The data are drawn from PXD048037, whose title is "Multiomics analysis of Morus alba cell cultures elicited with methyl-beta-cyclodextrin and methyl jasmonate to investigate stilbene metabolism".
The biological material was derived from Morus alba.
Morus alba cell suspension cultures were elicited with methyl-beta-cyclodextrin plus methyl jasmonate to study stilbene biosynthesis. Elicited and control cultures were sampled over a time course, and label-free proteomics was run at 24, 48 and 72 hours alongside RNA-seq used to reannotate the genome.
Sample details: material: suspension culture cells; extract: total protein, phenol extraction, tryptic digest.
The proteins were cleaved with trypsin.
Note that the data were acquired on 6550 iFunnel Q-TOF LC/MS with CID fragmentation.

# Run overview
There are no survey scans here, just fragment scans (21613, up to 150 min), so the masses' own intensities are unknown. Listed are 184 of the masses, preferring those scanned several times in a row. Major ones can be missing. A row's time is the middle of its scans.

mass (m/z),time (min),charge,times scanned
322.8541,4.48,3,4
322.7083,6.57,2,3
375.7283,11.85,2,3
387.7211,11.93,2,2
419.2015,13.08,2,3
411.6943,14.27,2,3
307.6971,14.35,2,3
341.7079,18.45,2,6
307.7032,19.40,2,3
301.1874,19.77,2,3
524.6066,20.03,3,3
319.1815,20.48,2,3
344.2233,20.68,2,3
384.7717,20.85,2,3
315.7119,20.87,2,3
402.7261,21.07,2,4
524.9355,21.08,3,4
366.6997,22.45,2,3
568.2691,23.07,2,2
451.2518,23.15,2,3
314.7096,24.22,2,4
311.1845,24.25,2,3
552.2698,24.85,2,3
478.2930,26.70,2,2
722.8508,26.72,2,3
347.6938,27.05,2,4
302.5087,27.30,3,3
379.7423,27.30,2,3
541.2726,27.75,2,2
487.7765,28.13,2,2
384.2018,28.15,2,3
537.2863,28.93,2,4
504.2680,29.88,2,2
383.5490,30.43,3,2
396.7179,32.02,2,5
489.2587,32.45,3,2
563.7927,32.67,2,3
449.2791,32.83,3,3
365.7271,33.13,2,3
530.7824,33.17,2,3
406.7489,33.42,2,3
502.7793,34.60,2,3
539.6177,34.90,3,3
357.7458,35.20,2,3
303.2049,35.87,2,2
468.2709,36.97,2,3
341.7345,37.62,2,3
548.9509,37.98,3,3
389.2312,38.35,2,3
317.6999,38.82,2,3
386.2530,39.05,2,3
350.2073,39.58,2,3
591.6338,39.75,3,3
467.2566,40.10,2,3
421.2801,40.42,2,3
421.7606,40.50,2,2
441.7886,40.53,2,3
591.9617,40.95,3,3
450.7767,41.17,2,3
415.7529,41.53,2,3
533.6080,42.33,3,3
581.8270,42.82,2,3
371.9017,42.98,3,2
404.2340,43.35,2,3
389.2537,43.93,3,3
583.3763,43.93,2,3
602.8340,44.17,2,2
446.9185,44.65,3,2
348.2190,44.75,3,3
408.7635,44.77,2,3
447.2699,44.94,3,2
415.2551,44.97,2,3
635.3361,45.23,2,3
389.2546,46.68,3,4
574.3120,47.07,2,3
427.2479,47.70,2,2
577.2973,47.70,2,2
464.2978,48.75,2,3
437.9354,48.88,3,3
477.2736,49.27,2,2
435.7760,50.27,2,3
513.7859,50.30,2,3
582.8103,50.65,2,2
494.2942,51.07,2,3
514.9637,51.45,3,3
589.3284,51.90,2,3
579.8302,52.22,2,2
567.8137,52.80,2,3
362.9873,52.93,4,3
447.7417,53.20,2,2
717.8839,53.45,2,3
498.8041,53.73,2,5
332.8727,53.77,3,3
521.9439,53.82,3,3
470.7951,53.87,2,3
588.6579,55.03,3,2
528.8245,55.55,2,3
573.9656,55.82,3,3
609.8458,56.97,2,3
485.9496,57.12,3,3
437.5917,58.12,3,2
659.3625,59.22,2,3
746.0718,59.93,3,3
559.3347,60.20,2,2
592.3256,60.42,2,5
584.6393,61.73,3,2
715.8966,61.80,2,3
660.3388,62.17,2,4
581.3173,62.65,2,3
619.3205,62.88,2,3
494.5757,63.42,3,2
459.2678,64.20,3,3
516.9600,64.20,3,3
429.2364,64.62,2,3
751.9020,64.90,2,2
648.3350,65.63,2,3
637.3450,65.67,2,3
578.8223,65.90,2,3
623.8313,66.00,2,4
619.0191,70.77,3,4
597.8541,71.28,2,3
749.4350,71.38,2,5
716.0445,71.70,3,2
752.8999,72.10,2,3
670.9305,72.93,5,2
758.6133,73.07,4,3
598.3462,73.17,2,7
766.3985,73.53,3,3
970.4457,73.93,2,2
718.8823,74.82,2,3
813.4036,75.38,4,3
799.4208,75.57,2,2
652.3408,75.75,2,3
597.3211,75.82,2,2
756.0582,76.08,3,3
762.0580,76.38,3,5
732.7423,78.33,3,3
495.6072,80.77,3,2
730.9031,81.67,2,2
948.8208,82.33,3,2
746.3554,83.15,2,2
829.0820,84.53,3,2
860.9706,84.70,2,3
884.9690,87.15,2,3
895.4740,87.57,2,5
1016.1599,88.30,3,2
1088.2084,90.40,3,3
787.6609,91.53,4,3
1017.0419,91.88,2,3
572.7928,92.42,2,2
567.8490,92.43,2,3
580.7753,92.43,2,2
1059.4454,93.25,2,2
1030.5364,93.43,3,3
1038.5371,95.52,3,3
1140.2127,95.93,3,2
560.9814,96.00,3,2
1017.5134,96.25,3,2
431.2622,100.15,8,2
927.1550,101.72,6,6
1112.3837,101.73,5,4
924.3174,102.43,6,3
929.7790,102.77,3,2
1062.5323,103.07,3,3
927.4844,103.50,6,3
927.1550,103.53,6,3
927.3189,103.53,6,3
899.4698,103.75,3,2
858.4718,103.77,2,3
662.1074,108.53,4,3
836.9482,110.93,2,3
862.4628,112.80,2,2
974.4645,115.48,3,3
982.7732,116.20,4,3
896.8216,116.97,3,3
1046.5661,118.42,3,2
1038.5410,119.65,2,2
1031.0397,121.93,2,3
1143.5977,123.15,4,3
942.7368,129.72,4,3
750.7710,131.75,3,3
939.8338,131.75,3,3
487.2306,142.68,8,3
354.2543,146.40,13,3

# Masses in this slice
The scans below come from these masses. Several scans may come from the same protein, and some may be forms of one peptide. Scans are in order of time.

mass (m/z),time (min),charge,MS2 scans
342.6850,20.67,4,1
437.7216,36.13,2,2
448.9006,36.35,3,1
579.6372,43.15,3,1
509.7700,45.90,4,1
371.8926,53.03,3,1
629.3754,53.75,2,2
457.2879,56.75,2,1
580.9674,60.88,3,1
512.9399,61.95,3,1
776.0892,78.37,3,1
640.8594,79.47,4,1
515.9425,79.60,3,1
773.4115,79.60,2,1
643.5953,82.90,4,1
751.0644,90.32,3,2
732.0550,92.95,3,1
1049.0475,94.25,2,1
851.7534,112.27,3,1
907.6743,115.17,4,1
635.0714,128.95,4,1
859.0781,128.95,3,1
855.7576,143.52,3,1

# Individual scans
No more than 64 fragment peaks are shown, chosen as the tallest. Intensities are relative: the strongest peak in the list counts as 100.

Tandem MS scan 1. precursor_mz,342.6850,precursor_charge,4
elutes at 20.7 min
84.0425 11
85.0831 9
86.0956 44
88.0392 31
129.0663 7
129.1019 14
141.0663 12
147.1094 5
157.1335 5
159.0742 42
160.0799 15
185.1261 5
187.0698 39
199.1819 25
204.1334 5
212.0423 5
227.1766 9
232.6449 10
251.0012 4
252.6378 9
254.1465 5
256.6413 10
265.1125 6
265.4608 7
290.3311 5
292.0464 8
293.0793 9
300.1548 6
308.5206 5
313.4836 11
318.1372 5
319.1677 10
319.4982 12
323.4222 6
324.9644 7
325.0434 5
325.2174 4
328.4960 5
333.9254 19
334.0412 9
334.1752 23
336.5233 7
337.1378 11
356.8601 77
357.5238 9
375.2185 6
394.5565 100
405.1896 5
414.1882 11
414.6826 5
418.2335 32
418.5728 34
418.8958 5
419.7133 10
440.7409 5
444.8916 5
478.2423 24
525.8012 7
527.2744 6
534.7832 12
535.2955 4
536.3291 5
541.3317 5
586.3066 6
Top candidate: DALIKGEEHVEK (98%)
Source protein: Pectinesterase (L484_017990, W9R269, Morus notabilis)
Fragment assignments: 147.1094 = y1, 375.2185 = y3, 256.6413 = y4^2, 414.1882 = y7^2, 478.2423 = y8^2, 319.1677 = y8^3, 534.7832 = y9^2, 356.8601 = y9^3, 394.5565 = y10^3, 418.2335 = y11^3, 187.0698 = b2, 300.1548 = b3, 541.3317 = b5, 129.1019 = y1-18, 405.1896 = y7-18^2, 419.7133 = b8-18^2, 88.0392 = a1, 159.0742 = a2, 157.1335 = internal AL-28, 185.1261 = internal AL, 84.0425 = imm(E-18), 86.0956 = imm(L/I)

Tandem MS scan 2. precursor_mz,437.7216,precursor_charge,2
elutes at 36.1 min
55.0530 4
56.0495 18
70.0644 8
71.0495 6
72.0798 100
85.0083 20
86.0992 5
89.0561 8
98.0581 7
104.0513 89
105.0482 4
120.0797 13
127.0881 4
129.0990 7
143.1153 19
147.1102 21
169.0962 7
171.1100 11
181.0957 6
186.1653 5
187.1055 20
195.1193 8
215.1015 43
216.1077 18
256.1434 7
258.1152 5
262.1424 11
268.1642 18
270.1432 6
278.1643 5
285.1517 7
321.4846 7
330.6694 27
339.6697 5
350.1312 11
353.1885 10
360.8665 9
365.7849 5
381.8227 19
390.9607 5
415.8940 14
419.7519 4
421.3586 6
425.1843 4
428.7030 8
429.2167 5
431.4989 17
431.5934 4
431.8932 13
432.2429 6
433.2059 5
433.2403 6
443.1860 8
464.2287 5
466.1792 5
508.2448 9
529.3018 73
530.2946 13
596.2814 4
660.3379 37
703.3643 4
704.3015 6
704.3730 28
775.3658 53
Top candidate: VDMPGLDK (99%)
Source protein: SHSP domain-containing protein (L484_001270, W9T1J8, Morus notabilis)
Fragment assignments: 147.1102 = y1, 262.1424 = y2, 432.2429 = y4, 529.3018 = y5, 660.3379 = y6, 330.6694 = y6^2, 775.3658 = y7, 215.1015 = b2, 256.1434 = y5-18^2, 425.1843 = b4-18, 187.1055 = a2, 268.1642 = internal PGL, 70.0644 = imm(P), 72.0798 = imm(V), 86.0992 = imm(L/I), 104.0513 = imm(M)

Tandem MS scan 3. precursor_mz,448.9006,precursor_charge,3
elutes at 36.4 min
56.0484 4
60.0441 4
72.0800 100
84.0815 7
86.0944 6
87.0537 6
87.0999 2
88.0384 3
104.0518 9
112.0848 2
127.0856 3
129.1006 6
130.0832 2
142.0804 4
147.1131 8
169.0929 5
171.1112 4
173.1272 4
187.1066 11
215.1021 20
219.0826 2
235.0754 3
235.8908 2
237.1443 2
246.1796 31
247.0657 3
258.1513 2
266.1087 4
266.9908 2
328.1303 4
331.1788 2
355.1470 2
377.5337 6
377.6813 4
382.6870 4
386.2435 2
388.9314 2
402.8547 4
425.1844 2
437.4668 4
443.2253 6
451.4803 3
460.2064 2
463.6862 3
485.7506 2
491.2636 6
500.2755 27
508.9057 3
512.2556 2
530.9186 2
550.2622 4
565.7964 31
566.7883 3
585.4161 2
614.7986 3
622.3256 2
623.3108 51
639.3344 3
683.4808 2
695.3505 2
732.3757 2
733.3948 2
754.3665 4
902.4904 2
Compared with scan 2, the neutral mass is about 470.25 Da heavier. Recurring here: that scan's b2 and y1. Moved by the same mass, divided by the ion's charge: scan 2's y4 to 902.4904 (y8 here), y6^2 to 565.7964 (y10^2 here).
Top candidate: VDMPGLDKQDVK (99%)
Source protein: SHSP domain-containing protein (L484_001270, W9T1J8, Morus notabilis)
Fragment assignments: 147.1131 = y1, 246.1796 = y2, 732.3757 = y6, 902.4904 = y8, 500.2755 = y9^2, 565.7964 = y10^2, 377.5337 = y10^3, 623.3108 = y11^2, 215.1021 = b2, 550.2622 = b10^2, 129.1006 = y1-18, 491.2636 = y9-18^2, 614.7986 = y11-17^2, 328.1303 = b3-18, 425.1844 = b4-18, 187.1066 = a2, 443.2253 = precursor-17^3, 171.1112 = internal GL, 72.0800 = imm(V), 84.0815 = imm(K-17), 86.0944 = imm(L/I), 88.0384 = imm(D), 104.0518 = imm(M)

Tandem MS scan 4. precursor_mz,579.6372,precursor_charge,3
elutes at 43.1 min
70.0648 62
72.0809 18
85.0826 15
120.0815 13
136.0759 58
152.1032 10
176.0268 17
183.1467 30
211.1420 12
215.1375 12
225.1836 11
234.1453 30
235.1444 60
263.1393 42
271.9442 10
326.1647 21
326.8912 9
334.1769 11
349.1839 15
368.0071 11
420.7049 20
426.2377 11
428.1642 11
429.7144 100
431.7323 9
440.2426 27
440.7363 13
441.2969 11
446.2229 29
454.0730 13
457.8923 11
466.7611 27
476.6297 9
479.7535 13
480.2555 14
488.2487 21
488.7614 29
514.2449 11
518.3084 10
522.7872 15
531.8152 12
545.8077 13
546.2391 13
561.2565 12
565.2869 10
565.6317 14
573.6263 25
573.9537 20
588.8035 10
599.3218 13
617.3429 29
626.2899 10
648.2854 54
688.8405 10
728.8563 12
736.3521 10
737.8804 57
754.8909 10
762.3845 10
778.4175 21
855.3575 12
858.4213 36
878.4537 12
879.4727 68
Top candidate: YVVRPYTPISDPDSK (99%)
Source protein: NADH-cytochrome b5 reductase (L484_005844, W9QFK6, Morus notabilis)
Fragment assignments: 234.1453 = y2, 446.2229 = y4, 561.2565 = y5, 648.2854 = y6, 858.4213 = y8, 429.7144 = y8^2, 737.8804 = y13^2, 263.1393 = b2, 518.3084 = b4, 879.4727 = b7, 440.2426 = b7^2, 488.7614 = b8^2, 420.7049 = y8-18^2, 480.2555 = b8-17^2, 235.1444 = a2, 573.6263 = precursor-18^3, 573.9537 = precursor-17^3, 70.0648 = imm(P), 72.0809 = imm(V), 136.0759 = imm(Y)

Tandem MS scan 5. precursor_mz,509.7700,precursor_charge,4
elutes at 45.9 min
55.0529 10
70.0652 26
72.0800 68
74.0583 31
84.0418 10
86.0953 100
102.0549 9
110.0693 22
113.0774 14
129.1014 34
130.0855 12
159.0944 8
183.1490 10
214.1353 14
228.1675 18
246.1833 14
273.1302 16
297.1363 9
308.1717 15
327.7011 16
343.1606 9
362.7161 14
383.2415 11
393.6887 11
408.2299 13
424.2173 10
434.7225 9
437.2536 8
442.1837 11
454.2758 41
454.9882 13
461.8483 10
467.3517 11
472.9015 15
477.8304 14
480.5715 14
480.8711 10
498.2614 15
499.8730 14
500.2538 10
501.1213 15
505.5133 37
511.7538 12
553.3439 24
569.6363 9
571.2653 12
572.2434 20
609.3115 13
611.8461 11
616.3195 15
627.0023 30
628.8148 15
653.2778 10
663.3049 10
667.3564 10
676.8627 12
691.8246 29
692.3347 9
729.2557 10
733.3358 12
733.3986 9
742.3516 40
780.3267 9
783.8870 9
Top candidate: GTHFEIEVKPEDTVAHVK (40%)
Fragment assignments: 246.1833 = y2, 383.2415 = y3, 454.2758 = y4, 553.3439 = y5, 327.7011 = y6^2, 498.2614 = y9^2, 611.8461 = y11^2, 408.2299 = y11^3, 572.2434 = b5, 691.8246 = b12^2, 742.3516 = b13^2, 129.1014 = y1-18, 130.0855 = y1-17, 437.2536 = y4-17, 667.3564 = y12-18^2, 505.5133 = precursor-17^4, 308.1717 = internal VAH, 70.0652 = imm(P), 72.0800 = imm(V), 86.0953 = imm(L/I), 102.0549 = imm(E), 110.0693 = imm(H)

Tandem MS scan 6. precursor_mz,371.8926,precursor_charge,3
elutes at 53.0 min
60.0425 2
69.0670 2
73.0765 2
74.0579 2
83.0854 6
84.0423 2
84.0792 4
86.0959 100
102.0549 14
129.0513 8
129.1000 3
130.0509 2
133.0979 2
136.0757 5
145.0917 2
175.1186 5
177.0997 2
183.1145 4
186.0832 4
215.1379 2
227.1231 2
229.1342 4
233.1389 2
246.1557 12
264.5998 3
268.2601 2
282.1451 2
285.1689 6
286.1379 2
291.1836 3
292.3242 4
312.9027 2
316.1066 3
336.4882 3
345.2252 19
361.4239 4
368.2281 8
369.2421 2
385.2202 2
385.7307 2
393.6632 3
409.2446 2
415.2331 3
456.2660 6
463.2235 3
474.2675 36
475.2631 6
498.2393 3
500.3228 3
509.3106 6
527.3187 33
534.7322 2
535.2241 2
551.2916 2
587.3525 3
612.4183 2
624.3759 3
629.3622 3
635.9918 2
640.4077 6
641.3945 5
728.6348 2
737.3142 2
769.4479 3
Top candidate: KLGDLLEVAR (99%)
Source protein: Aldo-keto reductase family 4 member C10 (L484_016980, W9QG57, Morus notabilis)
Fragment assignments: 175.1186 = y1, 246.1557 = y2, 345.2252 = y3, 474.2675 = y4, 587.3525 = y5, 527.3187 = b5, 640.4077 = b6, 769.4479 = b7, 385.2202 = b7^2, 285.1689 = y5-18^2, 509.3106 = b5-18, 286.1379 = internal LGD, 86.0959 = imm(L/I), 102.0549 = imm(E)

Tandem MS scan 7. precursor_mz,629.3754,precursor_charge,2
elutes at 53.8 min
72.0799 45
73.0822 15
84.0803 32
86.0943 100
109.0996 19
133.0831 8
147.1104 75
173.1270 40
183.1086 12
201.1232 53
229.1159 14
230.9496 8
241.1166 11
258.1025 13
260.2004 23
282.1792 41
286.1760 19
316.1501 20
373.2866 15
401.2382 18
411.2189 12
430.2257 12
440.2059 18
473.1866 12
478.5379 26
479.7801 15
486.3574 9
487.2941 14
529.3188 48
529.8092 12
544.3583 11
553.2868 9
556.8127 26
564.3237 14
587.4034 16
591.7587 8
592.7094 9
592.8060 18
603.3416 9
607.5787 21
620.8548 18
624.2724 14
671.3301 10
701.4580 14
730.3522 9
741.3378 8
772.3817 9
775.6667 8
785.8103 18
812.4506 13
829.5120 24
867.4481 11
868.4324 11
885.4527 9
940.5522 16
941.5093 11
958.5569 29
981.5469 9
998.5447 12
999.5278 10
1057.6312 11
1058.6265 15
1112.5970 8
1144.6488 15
Top candidate: unidentified

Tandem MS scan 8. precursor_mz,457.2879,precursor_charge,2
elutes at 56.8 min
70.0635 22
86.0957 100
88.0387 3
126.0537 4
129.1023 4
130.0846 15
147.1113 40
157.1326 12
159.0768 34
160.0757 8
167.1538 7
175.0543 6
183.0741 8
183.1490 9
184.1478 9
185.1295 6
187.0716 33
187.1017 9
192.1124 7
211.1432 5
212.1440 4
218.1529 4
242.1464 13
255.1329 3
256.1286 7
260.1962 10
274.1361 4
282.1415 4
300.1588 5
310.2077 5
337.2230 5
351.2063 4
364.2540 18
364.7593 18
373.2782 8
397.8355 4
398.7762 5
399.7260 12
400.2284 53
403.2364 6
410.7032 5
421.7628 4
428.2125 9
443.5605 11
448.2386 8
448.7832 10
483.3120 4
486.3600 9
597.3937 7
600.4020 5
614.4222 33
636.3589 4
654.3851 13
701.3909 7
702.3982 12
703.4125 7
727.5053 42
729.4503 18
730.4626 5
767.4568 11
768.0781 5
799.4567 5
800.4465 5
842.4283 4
Top candidate: ALENLLIK (99%)
Source protein: Thioredoxin domain-containing protein (L484_003633, W9R3C2, Morus notabilis)
Fragment assignments: 147.1113 = y1, 260.1962 = y2, 373.2782 = y3, 486.3600 = y4, 600.4020 = y5, 729.4503 = y6, 421.7628 = y7^2, 185.1295 = b2, 428.2125 = b4, 654.3851 = b6, 767.4568 = b7, 129.1023 = y1-18, 130.0846 = y1-17, 636.3589 = b6-18, 157.1326 = a2, 448.7832 = precursor-17^2, 86.0957 = imm(L/I)

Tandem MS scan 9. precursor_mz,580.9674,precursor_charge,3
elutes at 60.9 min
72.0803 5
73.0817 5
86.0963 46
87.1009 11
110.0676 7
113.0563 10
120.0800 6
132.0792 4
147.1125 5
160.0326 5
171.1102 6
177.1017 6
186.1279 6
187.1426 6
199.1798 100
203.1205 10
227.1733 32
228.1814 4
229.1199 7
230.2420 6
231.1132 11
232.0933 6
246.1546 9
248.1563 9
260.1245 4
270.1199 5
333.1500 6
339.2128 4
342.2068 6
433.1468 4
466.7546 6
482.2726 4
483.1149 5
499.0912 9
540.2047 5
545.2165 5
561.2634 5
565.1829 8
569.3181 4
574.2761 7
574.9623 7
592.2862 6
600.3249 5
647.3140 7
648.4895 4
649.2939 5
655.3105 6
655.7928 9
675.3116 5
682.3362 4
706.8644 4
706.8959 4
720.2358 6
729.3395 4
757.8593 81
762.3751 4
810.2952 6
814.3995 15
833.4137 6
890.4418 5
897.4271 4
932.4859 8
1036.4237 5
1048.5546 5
Top candidate: LIGFQDLGGKDDFSTK (90%)
Source protein: Thioredoxin domain-containing protein (L484_003633, W9R3C2, Morus notabilis)
Fragment assignments: 147.1125 = y1, 248.1563 = y2, 897.4271 = y8, 729.3395 = y13^2, 757.8593 = y14^2, 814.3995 = y15^2, 227.1733 = b2, 647.3140 = y12-17^2, 199.1798 = a2, 574.9623 = precursor-18^3, 171.1102 = internal IG, 86.0963 = imm(L/I), 120.0800 = imm(F), 87.1009 = imm(L/I) M+1

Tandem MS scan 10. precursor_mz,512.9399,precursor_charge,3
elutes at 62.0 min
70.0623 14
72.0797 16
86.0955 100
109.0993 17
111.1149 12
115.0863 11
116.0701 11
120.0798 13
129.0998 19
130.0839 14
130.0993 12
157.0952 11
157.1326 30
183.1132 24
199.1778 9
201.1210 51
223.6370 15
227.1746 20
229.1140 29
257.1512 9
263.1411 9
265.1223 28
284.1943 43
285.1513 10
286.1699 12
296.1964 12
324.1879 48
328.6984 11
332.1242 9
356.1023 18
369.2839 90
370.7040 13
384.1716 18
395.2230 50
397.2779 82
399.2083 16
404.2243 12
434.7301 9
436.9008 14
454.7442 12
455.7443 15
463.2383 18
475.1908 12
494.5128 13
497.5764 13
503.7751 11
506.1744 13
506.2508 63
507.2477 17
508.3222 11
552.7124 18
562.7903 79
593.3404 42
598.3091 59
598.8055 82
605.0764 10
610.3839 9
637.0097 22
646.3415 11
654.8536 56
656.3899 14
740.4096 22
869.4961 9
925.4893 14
Top candidate: EVLALCDHPAILDK (80%)
Source protein: alanine transaminase (L484_017993, W9RA79, Morus notabilis), if the peptide is right
Fragment assignments: 656.3899 = y6, 328.6984 = y6^2, 454.7442 = y8^2, 506.2508 = y9^2, 562.7903 = y10^2, 598.3091 = y11^2, 399.2083 = y11^3, 654.8536 = y12^2, 436.9008 = y12^3, 229.1140 = b2, 130.0839 = y1-17, 646.3415 = y12-17^2, 324.1879 = b3-18, 395.2230 = b4-18, 508.3222 = b5-18, 201.1210 = a2, 199.1778 = internal IL-28, 227.1746 = internal IL, 284.1943 = internal VLA, 332.1242 = internal LCD, 356.1023 = internal CDH, 397.2779 = internal VLAL, 70.0623 = imm(P), 72.0797 = imm(V), 86.0955 = imm(L/I), 598.8055 = y11^2 M+1

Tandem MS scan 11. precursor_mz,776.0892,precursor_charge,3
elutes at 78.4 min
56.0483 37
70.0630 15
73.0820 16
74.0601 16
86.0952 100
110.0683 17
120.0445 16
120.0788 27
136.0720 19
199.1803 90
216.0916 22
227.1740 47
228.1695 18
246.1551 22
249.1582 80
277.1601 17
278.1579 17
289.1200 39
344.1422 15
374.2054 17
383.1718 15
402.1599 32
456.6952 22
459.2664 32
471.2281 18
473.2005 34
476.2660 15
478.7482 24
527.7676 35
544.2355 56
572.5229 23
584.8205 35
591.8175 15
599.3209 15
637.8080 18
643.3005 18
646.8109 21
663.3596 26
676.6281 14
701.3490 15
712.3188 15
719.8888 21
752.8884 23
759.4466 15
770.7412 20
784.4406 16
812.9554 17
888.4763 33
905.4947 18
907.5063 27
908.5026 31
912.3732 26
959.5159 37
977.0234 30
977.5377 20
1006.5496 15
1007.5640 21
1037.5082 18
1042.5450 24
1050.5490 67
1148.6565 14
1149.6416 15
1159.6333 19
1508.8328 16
Top candidate: LIM(+15.99)GSVSNHVISLAECPVTIVK (90%)
Source protein: UspA domain-containing protein (L484_023651, W9RS34, Morus notabilis)
Fragment assignments: 74.0601 = y1^2, 759.4466 = y7, 888.4763 = y8, 959.5159 = y9, 1159.6333 = y11, 1508.8328 = y14, 977.0234 = y19^2, 1050.5490 = y20^2, 227.1740 = b2, 374.2054 = b3, 527.7676 = b10^2, 719.8888 = b14^2, 228.1695 = y2-18, 599.3209 = b6-18, 1037.5082 = b10-17, 199.1803 = a2, 70.0630 = imm(P), 86.0952 = imm(L/I), 110.0683 = imm(H)

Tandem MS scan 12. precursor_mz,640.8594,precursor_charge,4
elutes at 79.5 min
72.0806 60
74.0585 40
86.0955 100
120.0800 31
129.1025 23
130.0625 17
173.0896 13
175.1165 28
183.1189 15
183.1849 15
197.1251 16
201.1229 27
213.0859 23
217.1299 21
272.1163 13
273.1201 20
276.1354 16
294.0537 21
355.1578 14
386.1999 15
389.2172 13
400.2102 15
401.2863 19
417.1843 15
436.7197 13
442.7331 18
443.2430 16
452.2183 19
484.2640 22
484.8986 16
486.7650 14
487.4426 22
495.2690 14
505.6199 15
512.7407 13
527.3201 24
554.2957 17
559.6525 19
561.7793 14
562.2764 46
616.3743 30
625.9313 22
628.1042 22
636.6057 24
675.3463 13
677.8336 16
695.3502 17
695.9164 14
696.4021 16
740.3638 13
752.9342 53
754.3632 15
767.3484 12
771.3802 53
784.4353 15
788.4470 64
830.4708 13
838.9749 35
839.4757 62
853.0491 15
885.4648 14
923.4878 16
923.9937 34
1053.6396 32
Top candidate: LKEEGVDITANSLHPGAIVTNLLR (90%)
Source protein: Short-chain dehydrogenase TIC 32 (L484_024263, W9QPK6, Morus notabilis)
Fragment assignments: 175.1165 = y1, 401.2863 = y3, 616.3743 = y5, 1053.6396 = y10, 527.3201 = y10^2, 695.9164 = y13^2, 752.9342 = y14^2, 788.4470 = y15^2, 838.9749 = y16^2, 559.6525 = y16^3, 771.3802 = b7, 386.1999 = b7^2, 442.7331 = b8^2, 923.4878 = b18^2, 830.4708 = y16-17^2, 754.3632 = b7-17, 484.2640 = b9-18^2, 636.6057 = precursor-17^4, 201.1229 = internal SL, 273.1201 = internal ANS, 72.0806 = imm(V), 74.0585 = imm(T), 86.0955 = imm(L/I), 839.4757 = y16^2 M+1, 923.9937 = b18^2 M+1

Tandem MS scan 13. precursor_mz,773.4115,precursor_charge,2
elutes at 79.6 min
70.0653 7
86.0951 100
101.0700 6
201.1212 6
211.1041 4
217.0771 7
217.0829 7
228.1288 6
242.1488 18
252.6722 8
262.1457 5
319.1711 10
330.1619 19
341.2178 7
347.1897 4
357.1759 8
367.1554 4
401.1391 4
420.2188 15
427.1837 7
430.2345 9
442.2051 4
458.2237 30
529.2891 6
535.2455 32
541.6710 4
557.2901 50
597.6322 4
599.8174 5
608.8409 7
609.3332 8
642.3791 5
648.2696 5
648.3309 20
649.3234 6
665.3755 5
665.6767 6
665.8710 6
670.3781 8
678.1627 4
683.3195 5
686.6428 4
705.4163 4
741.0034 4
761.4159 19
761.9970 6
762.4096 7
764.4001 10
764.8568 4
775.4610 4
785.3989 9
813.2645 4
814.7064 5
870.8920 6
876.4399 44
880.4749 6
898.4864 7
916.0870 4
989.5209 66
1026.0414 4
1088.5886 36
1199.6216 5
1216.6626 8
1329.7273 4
Top candidate: TDIQVLDLLDTGSR (99%)
Source protein: UspA domain-containing protein (L484_023651, W9RS34, Morus notabilis)
Fragment assignments: 319.1711 = y3, 420.2188 = y4, 535.2455 = y5, 648.3309 = y6, 761.4159 = y7, 876.4399 = y8, 989.5209 = y9, 1088.5886 = y10, 1216.6626 = y11, 608.8409 = y11^2, 1329.7273 = y12, 665.3755 = y12^2, 217.0829 = b2, 330.1619 = b3, 458.2237 = b4, 557.2901 = b5, 670.3781 = b6, 785.3989 = b7, 898.4864 = b8, 1199.6216 = y11-17, 599.8174 = y11-18^2, 880.4749 = b8-18, 642.3791 = a6, 764.4001 = precursor-18^2, 242.1488 = internal IQ, 341.2178 = internal IQV, 357.1759 = internal DIQ, 86.0951 = imm(L/I), 101.0700 = imm(Q), 665.8710 = y12^2 M+1

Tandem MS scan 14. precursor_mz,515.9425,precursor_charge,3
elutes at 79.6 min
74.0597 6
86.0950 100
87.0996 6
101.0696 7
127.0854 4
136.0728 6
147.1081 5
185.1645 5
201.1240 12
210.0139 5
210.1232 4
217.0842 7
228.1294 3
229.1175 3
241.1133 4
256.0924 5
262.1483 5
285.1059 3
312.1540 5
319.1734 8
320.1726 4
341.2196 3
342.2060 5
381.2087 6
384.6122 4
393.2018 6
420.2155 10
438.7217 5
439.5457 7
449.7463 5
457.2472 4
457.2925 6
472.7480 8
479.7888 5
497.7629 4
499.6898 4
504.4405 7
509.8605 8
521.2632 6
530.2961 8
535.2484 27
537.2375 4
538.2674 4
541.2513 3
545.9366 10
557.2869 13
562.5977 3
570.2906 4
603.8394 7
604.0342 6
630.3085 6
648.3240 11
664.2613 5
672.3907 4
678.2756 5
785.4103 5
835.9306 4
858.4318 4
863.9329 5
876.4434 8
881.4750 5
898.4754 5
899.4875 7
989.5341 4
Same neutral mass as scan 13, at another charge and at about the same time. The peaks in common include that scan's b7, b8, y3, y4, y5, y6, y8 and y9.
Top candidate: TDIQVLDLLDTGSR (99%)
Source protein: UspA domain-containing protein (L484_023651, W9RS34, Morus notabilis)
Fragment assignments: 262.1483 = y2, 319.1734 = y3, 420.2155 = y4, 535.2484 = y5, 648.3240 = y6, 381.2087 = y7^2, 876.4434 = y8, 438.7217 = y8^2, 989.5341 = y9, 217.0842 = b2, 557.2869 = b5, 785.4103 = b7, 898.4754 = b8, 630.3085 = y6-18, 858.4318 = y8-18, 312.1540 = b3-18, 881.4750 = b8-17, 74.0597 = a1, 201.1240 = internal DI-28, 229.1175 = internal DI, 86.0950 = imm(L/I), 101.0696 = imm(Q), 87.0996 = imm(L/I) M+1

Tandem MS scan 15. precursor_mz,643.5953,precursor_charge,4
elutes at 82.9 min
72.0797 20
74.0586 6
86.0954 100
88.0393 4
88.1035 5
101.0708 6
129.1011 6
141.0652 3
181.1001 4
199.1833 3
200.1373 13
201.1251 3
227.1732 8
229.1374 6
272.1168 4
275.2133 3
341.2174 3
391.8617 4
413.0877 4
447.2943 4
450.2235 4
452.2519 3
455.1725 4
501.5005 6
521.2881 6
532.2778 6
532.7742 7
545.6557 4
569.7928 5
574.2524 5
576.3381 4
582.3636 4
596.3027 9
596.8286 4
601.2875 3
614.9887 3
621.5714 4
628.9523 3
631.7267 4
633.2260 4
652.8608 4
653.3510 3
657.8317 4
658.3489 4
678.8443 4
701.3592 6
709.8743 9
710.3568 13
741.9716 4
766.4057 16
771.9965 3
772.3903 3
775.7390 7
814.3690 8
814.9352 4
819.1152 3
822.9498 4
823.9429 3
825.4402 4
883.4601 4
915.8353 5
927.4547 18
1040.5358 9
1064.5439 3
Top candidate: VFLHSDDLLLNLQEMNLETAKK (90%)
Source protein: Prohibitin (L484_010535, W9R5K3, Morus notabilis)
Fragment assignments: 74.0586 = y1^2, 447.2943 = y4, 576.3381 = y5, 532.2778 = y9^2, 596.3027 = y10^2, 709.8743 = y12^2, 766.4057 = y13^2, 822.9498 = y14^2, 775.7390 = y20^3, 814.3690 = b7, 927.4547 = b8, 1040.5358 = b9, 129.1011 = y1-18, 701.3592 = y12-17^2, 200.1373 = internal AK, 227.1732 = internal LL, 341.2174 = internal LLN, 72.0797 = imm(V), 86.0954 = imm(L/I), 88.0393 = imm(D), 101.0708 = imm(Q)

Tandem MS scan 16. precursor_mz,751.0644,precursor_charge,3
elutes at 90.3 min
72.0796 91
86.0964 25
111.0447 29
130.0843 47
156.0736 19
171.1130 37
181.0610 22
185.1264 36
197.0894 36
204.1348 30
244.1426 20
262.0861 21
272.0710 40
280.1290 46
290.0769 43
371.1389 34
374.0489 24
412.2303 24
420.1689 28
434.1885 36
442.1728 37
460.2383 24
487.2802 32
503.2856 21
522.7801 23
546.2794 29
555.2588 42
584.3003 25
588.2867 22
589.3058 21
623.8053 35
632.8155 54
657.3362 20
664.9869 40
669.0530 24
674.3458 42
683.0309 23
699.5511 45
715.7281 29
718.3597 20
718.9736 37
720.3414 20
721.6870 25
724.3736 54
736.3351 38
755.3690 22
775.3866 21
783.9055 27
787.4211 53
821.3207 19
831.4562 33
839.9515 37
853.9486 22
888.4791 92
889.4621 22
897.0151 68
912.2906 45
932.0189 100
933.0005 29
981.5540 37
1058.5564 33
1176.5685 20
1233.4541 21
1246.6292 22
Top candidate: EC(+57.02)VALLLEHGAAVTLQNLDGK (90%)
Source protein: Ankyrin repeat domain-containing protein 2 (L484_013768, W9QLS3, Morus notabilis)
Fragment assignments: 204.1348 = y2, 546.2794 = y5, 674.3458 = y6, 787.4211 = y7, 888.4791 = y8, 839.9515 = y16^2, 932.0189 = y18^2, 981.5540 = y19^2, 290.0769 = b2, 632.8155 = b12^2, 130.0843 = y1-17, 718.3597 = y14-17^2, 831.4562 = y16-17^2, 272.0710 = b2-18, 371.1389 = b3-18, 442.1728 = b4-18, 555.2588 = b5-18, 588.2867 = b11-18^2, 1246.6292 = b12-18, 623.8053 = b12-18^2, 262.0861 = a2, 171.1130 = internal VA, 185.1264 = internal AL, 72.0796 = imm(V), 86.0964 = imm(L/I)

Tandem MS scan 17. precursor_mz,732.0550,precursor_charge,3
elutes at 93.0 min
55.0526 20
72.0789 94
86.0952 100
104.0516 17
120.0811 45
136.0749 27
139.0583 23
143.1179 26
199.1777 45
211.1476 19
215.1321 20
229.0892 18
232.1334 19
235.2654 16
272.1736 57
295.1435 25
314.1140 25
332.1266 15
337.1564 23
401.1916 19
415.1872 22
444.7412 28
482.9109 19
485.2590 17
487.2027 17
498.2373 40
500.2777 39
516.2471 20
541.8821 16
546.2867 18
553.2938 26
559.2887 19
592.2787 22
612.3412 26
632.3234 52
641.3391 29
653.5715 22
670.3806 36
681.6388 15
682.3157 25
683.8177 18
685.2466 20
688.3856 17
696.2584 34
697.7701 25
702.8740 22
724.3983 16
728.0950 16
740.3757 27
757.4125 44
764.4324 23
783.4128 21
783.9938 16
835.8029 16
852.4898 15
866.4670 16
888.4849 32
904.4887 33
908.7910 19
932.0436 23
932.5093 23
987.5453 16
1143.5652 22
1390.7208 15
Top candidate: ECVALLLEHGAAVTLQNLDGK (60%)
Source protein: Ankyrin repeat domain-containing protein 2 (L484_013768, W9QLS3, Morus notabilis), if the peptide is right
Fragment assignments: 546.2867 = y5, 444.7412 = y8^2, 987.5453 = y9, 783.4128 = y15^2, 332.1266 = b3, 516.2471 = b5, 314.1140 = b3-18, 498.2373 = b5-18, 724.3983 = b7-18, 72.0789 = imm(V), 86.0952 = imm(L/I)

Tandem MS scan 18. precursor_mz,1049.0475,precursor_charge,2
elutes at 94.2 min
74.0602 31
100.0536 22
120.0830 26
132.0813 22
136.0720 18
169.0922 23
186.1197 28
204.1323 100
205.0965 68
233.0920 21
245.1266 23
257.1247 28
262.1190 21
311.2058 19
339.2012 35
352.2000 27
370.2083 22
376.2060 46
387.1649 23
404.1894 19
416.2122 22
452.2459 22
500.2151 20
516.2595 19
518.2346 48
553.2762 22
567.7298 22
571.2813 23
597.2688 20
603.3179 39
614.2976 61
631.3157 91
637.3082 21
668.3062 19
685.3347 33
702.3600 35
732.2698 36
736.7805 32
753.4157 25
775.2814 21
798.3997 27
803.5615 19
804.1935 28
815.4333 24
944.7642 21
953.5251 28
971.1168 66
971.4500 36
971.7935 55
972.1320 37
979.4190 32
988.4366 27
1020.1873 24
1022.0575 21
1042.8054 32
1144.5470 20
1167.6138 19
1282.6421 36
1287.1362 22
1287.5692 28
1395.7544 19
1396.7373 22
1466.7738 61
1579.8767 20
Top candidate: AANFNIALDDVSITSLTFGK (99%)
Source protein: Prohibitin (L484_010535, W9R5K3, Morus notabilis)
Fragment assignments: 204.1323 = y2, 452.2459 = y4, 753.4157 = y7, 953.5251 = y9, 1167.6138 = y11, 1282.6421 = y12, 1395.7544 = y13, 1466.7738 = y14, 1579.8767 = y15, 257.1247 = b3, 404.1894 = b4, 518.2346 = b5, 631.3157 = b6, 702.3600 = b7, 815.4333 = b8, 1144.5470 = b11, 387.1649 = b4-17, 500.2151 = b5-18, 614.2976 = b6-17, 685.3347 = b7-17, 798.3997 = b8-17, 603.3179 = a6, 74.0602 = imm(T), 120.0830 = imm(F)

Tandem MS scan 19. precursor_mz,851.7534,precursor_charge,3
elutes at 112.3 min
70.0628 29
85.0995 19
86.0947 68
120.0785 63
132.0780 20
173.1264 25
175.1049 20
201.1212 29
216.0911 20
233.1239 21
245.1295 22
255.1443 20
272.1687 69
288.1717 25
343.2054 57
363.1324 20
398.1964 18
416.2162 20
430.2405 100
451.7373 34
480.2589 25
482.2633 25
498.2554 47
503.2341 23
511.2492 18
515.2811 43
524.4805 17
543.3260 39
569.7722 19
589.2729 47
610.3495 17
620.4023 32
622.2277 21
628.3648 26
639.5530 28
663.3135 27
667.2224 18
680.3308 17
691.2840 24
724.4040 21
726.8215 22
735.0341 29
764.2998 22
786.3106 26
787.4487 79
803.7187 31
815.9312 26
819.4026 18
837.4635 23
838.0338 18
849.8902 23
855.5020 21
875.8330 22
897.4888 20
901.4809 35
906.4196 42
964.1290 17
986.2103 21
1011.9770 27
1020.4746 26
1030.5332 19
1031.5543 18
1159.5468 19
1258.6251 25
Top candidate: SLSQVLNLMDQFM(+15.99)ENPFLSAPR (55%) or SLSQVLNLM(+15.99)DQFMENPFLSAPR (45%)
The doubt is over which residue is modified.
Source protein: SHSP domain-containing protein (L484_001270, W9T1J8, Morus notabilis)
Fragment assignments for the first candidate: 272.1687 = y2, 343.2054 = y3, 430.2405 = y4, 543.3260 = y5, 787.4487 = y7, 901.4809 = y8, 1030.5332 = y9, 849.8902 = y14^2, 906.4196 = y15^2, 201.1212 = b2, 416.2162 = b4, 515.2811 = b5, 628.3648 = b6, 855.5020 = b8, 255.1443 = y2-17, 1159.5468 = y10-18, 398.1964 = b4-18, 498.2554 = b5-17, 610.3495 = b6-18, 724.4040 = b7-18, 173.1264 = a2, 245.1295 = internal LM, 70.0628 = imm(P), 86.0947 = imm(L/I), 120.0785 = imm(F)

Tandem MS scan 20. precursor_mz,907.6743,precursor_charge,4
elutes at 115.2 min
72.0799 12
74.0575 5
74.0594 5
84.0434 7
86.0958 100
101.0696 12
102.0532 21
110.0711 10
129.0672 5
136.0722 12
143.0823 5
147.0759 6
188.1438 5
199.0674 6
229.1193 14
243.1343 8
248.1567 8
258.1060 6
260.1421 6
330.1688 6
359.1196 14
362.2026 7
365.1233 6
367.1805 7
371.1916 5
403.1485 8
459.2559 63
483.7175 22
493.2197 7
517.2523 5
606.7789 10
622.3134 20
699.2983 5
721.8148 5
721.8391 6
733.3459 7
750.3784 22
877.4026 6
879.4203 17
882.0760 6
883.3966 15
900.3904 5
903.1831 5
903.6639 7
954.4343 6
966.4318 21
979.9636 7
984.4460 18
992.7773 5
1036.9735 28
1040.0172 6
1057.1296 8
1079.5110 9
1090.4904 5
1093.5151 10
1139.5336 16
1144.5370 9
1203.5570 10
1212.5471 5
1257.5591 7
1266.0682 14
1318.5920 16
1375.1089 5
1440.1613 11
Top candidate: TALHDCLETIDETLDELHEVQDDLEQYPNTK (99%)
Source protein: Pectinesterase (L484_017990, W9R269, Morus notabilis)
Fragment assignments: 74.0594 = y1^2, 248.1567 = y2, 362.2026 = y3, 459.2559 = y4, 622.3134 = y5, 750.3784 = y6, 879.4203 = y7, 1036.9735 = y17^2, 1093.5151 = y18^2, 1266.0682 = y21^2, 882.0760 = y22^3, 883.3966 = b8, 984.4460 = b9, 1212.5471 = b11, 606.7789 = b11^2, 900.3904 = b16^2, 1139.5336 = b20^2, 1203.5570 = b21^2, 1318.5920 = b23^2, 1375.1089 = b24^2, 1057.1296 = b27^3, 733.3459 = y6-17, 367.1805 = y6-17^2, 1090.4904 = y9-17, 1257.5591 = y21-17^2, 966.4318 = b9-18, 483.7175 = b9-18^2, 1079.5110 = b10-18, 903.1831 = precursor-18^4, 229.1193 = internal ID, 243.1343 = internal LE, 258.1060 = internal EQ, 359.1196 = internal QDD, 371.1916 = internal LEQ, 72.0799 = imm(V), 84.0434 = imm(E-18), 86.0958 = imm(L/I), 101.0696 = imm(Q), 102.0532 = imm(E), 110.0711 = imm(H)

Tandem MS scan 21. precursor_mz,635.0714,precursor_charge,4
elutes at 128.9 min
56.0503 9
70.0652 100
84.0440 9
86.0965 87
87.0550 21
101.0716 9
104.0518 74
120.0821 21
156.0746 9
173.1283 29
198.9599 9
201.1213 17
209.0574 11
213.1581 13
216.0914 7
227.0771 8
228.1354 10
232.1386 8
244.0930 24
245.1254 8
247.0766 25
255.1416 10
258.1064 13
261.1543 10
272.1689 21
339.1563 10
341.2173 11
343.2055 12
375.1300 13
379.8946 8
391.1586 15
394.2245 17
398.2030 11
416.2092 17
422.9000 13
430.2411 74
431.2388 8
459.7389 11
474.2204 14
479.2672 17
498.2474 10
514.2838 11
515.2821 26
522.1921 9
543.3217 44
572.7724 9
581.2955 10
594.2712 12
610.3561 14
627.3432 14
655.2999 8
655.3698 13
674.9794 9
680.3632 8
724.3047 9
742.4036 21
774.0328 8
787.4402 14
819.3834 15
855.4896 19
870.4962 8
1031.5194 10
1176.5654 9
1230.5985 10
Top candidate: SLSQVLNLMDQFMENPFLSAPR (99%)
Source protein: SHSP domain-containing protein (L484_001270, W9T1J8, Morus notabilis)
Fragment assignments: 272.1689 = y2, 343.2055 = y3, 430.2411 = y4, 543.3217 = y5, 787.4402 = y7, 394.2245 = y7^2, 581.2955 = y10^2, 201.1213 = b2, 416.2092 = b4, 515.2821 = b5, 742.4036 = b7, 855.4896 = b8, 255.1416 = y2-17, 572.7724 = y10-17^2, 398.2030 = b4-18, 498.2474 = b5-17, 610.3561 = b6-18, 173.1283 = a2, 213.1581 = internal VL, 244.0930 = internal DQ, 245.1254 = internal PF, 341.2173 = internal QVL, 375.1300 = internal MDQ, 391.1586 = internal DQF, 70.0652 = imm(P), 84.0440 = imm(E-18), 86.0965 = imm(L/I), 87.0550 = imm(N), 101.0716 = imm(Q), 104.0518 = imm(M), 120.0821 = imm(F)

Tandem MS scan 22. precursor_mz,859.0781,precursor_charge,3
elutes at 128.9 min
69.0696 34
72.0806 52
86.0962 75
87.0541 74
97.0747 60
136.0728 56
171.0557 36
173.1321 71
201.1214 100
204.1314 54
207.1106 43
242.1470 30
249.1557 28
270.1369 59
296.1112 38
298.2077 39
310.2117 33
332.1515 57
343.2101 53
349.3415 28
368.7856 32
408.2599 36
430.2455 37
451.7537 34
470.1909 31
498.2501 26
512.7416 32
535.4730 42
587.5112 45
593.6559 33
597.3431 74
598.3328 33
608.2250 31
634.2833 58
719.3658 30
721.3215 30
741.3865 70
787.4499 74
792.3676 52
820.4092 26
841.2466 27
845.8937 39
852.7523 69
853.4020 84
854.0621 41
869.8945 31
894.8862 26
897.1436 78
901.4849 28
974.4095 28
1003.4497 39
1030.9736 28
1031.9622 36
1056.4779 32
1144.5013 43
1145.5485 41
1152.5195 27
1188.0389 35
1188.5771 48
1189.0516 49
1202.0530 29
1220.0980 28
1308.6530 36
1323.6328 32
Top candidate: SLSQVLNLMDQFMENPFLSAPR with a potassium ion in place of a proton (+37.956 Da) (unlocalised) (40%)
Source protein: SHSP domain-containing protein (L484_001270, W9T1J8, Morus notabilis), if the peptide is right
Fragment assignments: 343.2101 = y3, 430.2455 = y4, 787.4499 = y7, 901.4849 = y8, 1308.6530 = y11, 974.4095 = y16^2, 1030.9736 = y17^2, 1188.0389 = y20^2, 792.3676 = y20^3, 201.1214 = b2, 207.1106 = y4-17^2, 498.2501 = b5-17, 853.4020 = precursor-17^3, 72.0806 = imm(V), 86.0962 = imm(L/I), 87.0541 = imm(N)

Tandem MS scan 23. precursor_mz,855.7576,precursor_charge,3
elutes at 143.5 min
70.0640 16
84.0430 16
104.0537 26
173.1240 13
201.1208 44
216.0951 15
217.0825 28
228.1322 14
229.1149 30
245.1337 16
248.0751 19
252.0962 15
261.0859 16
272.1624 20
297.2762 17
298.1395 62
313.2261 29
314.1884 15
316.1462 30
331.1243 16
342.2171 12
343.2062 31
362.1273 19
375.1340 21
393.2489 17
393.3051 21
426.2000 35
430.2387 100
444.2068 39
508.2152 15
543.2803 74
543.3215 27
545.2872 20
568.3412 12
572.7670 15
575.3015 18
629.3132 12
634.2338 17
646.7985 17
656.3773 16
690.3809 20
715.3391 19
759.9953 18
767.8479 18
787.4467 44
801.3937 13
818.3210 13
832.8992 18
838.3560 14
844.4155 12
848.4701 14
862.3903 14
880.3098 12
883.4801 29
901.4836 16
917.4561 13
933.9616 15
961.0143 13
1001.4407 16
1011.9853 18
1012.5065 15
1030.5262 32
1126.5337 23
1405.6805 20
Relative to scan 21, this peptide measures about 27.99 Da heavier. Recurring here: scan 21's y3, y4, y5 and y7. Moved by the same mass: scan 21's b2 to 229.1149, b4 to 444.2068, b5 to 543.2803, b8 to 883.4801.
Top candidate: (+27.99)-SLSQVLNLMDQFMENPFLSAPR (85%)
Source protein: SHSP domain-containing protein (L484_001270, W9T1J8, Morus notabilis)
Fragment assignments: 343.2062 = y3, 430.2387 = y4, 543.3215 = y5, 272.1624 = y5^2, 690.3809 = y6, 787.4467 = y7, 901.4836 = y8, 1030.5262 = y9, 1011.9853 = y17^2, 229.1149 = b2, 316.1462 = b3, 444.2068 = b4, 543.2803 = b5, 883.4801 = b8, 1012.5065 = y9-18, 572.7670 = y10-17^2, 767.8479 = y13-17^2, 298.1395 = b3-18, 426.2000 = b4-18, 201.1208 = a2, 216.0951 = internal SQ, 228.1322 = internal QV, 375.1340 = internal MDQ, 70.0640 = imm(P), 84.0430 = imm(E-18), 104.0537 = imm(M)

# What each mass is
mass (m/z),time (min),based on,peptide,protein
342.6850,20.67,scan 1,DALIKGEEHVEK,Pectinesterase (W9R269)
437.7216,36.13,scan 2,VDMPGLDK,SHSP domain-containing protein (W9T1J8)
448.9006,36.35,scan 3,VDMPGLDKQDVK,SHSP domain-containing protein (W9T1J8)
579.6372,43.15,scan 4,YVVRPYTPISDPDSK,NADH-cytochrome b5 reductase (W9QFK6)
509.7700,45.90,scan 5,GTHFEIEVKPEDTVAHVK (only a guess),-
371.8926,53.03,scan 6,KLGDLLEVAR,Aldo-keto reductase family 4 member C10 (W9QG57)
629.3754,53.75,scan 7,unknown,-
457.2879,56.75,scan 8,ALENLLIK,Thioredoxin domain-containing protein (W9R3C2)
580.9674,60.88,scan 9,LIGFQDLGGKDDFSTK,Thioredoxin domain-containing protein (W9R3C2)
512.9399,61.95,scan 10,EVLALCDHPAILDK (uncertain),"alanine transaminase (W9RA79), if the peptide is right"
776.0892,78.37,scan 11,LIM(+15.99)GSVSNHVISLAECPVTIVK,UspA domain-containing protein (W9RS34)
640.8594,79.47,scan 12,LKEEGVDITANSLHPGAIVTNLLR,Short-chain dehydrogenase TIC 32 (W9QPK6)
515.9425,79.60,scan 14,TDIQVLDLLDTGSR,UspA domain-containing protein (W9RS34)
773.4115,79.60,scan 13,TDIQVLDLLDTGSR,UspA domain-containing protein (W9RS34)
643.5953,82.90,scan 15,VFLHSDDLLLNLQEMNLETAKK,Prohibitin (W9R5K3)
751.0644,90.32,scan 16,EC(+57.02)VALLLEHGAAVTLQNLDGK,Ankyrin repeat domain-containing protein 2 (W9QLS3)
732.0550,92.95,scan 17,ECVALLLEHGAAVTLQNLDGK (uncertain),"Ankyrin repeat domain-containing protein 2 (W9QLS3), if the peptide is right"
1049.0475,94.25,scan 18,AANFNIALDDVSITSLTFGK,Prohibitin (W9R5K3)
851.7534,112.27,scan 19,SLSQVLNLMDQFM(+15.99)ENPFLSAPR (site uncertain),SHSP domain-containing protein (W9T1J8)
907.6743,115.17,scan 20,TALHDCLETIDETLDELHEVQDDLEQYPNTK,Pectinesterase (W9R269)
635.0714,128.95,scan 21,SLSQVLNLMDQFMENPFLSAPR,SHSP domain-containing protein (W9T1J8)
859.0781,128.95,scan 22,"SLSQVLNLMDQFMENPFLSAPR and a potassium ion in place of a proton (+37.956 Da), position not fixed by the fragments (only a guess)","SHSP domain-containing protein (W9T1J8), if the peptide is right"
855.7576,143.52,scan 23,(+27.99)-SLSQVLNLMDQFMENPFLSAPR,SHSP domain-containing protein (W9T1J8)

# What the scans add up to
- Scans 1 and 20: 2 peptides of Pectinesterase (L484_017990, W9R269, Morus notabilis). These scans cover residues 134-164 and 202-213 of its 362 residues.
- Scans 2, 3, 19, 21 and 23: 3 peptides of SHSP domain-containing protein (L484_001270, W9T1J8, Morus notabilis). These scans cover residues 88-109 and 133-144 of its 217 residues. Scan 22 may belong here too.
- Scans 8 and 9: 2 peptides of Thioredoxin domain-containing protein (L484_003633, W9R3C2, Morus notabilis). These scans cover residues 170-193 of its 349 residues.
- Scans 11, 13 and 14: 2 peptides of UspA domain-containing protein (L484_023651, W9RS34, Morus notabilis). These scans cover residues 79-92 and 136-157 of its 164 residues.
- Scans 15 and 18: 2 peptides of Prohibitin (L484_010535, W9R5K3, Morus notabilis). These scans cover residues 168-187 and 267-288 of its 288 residues.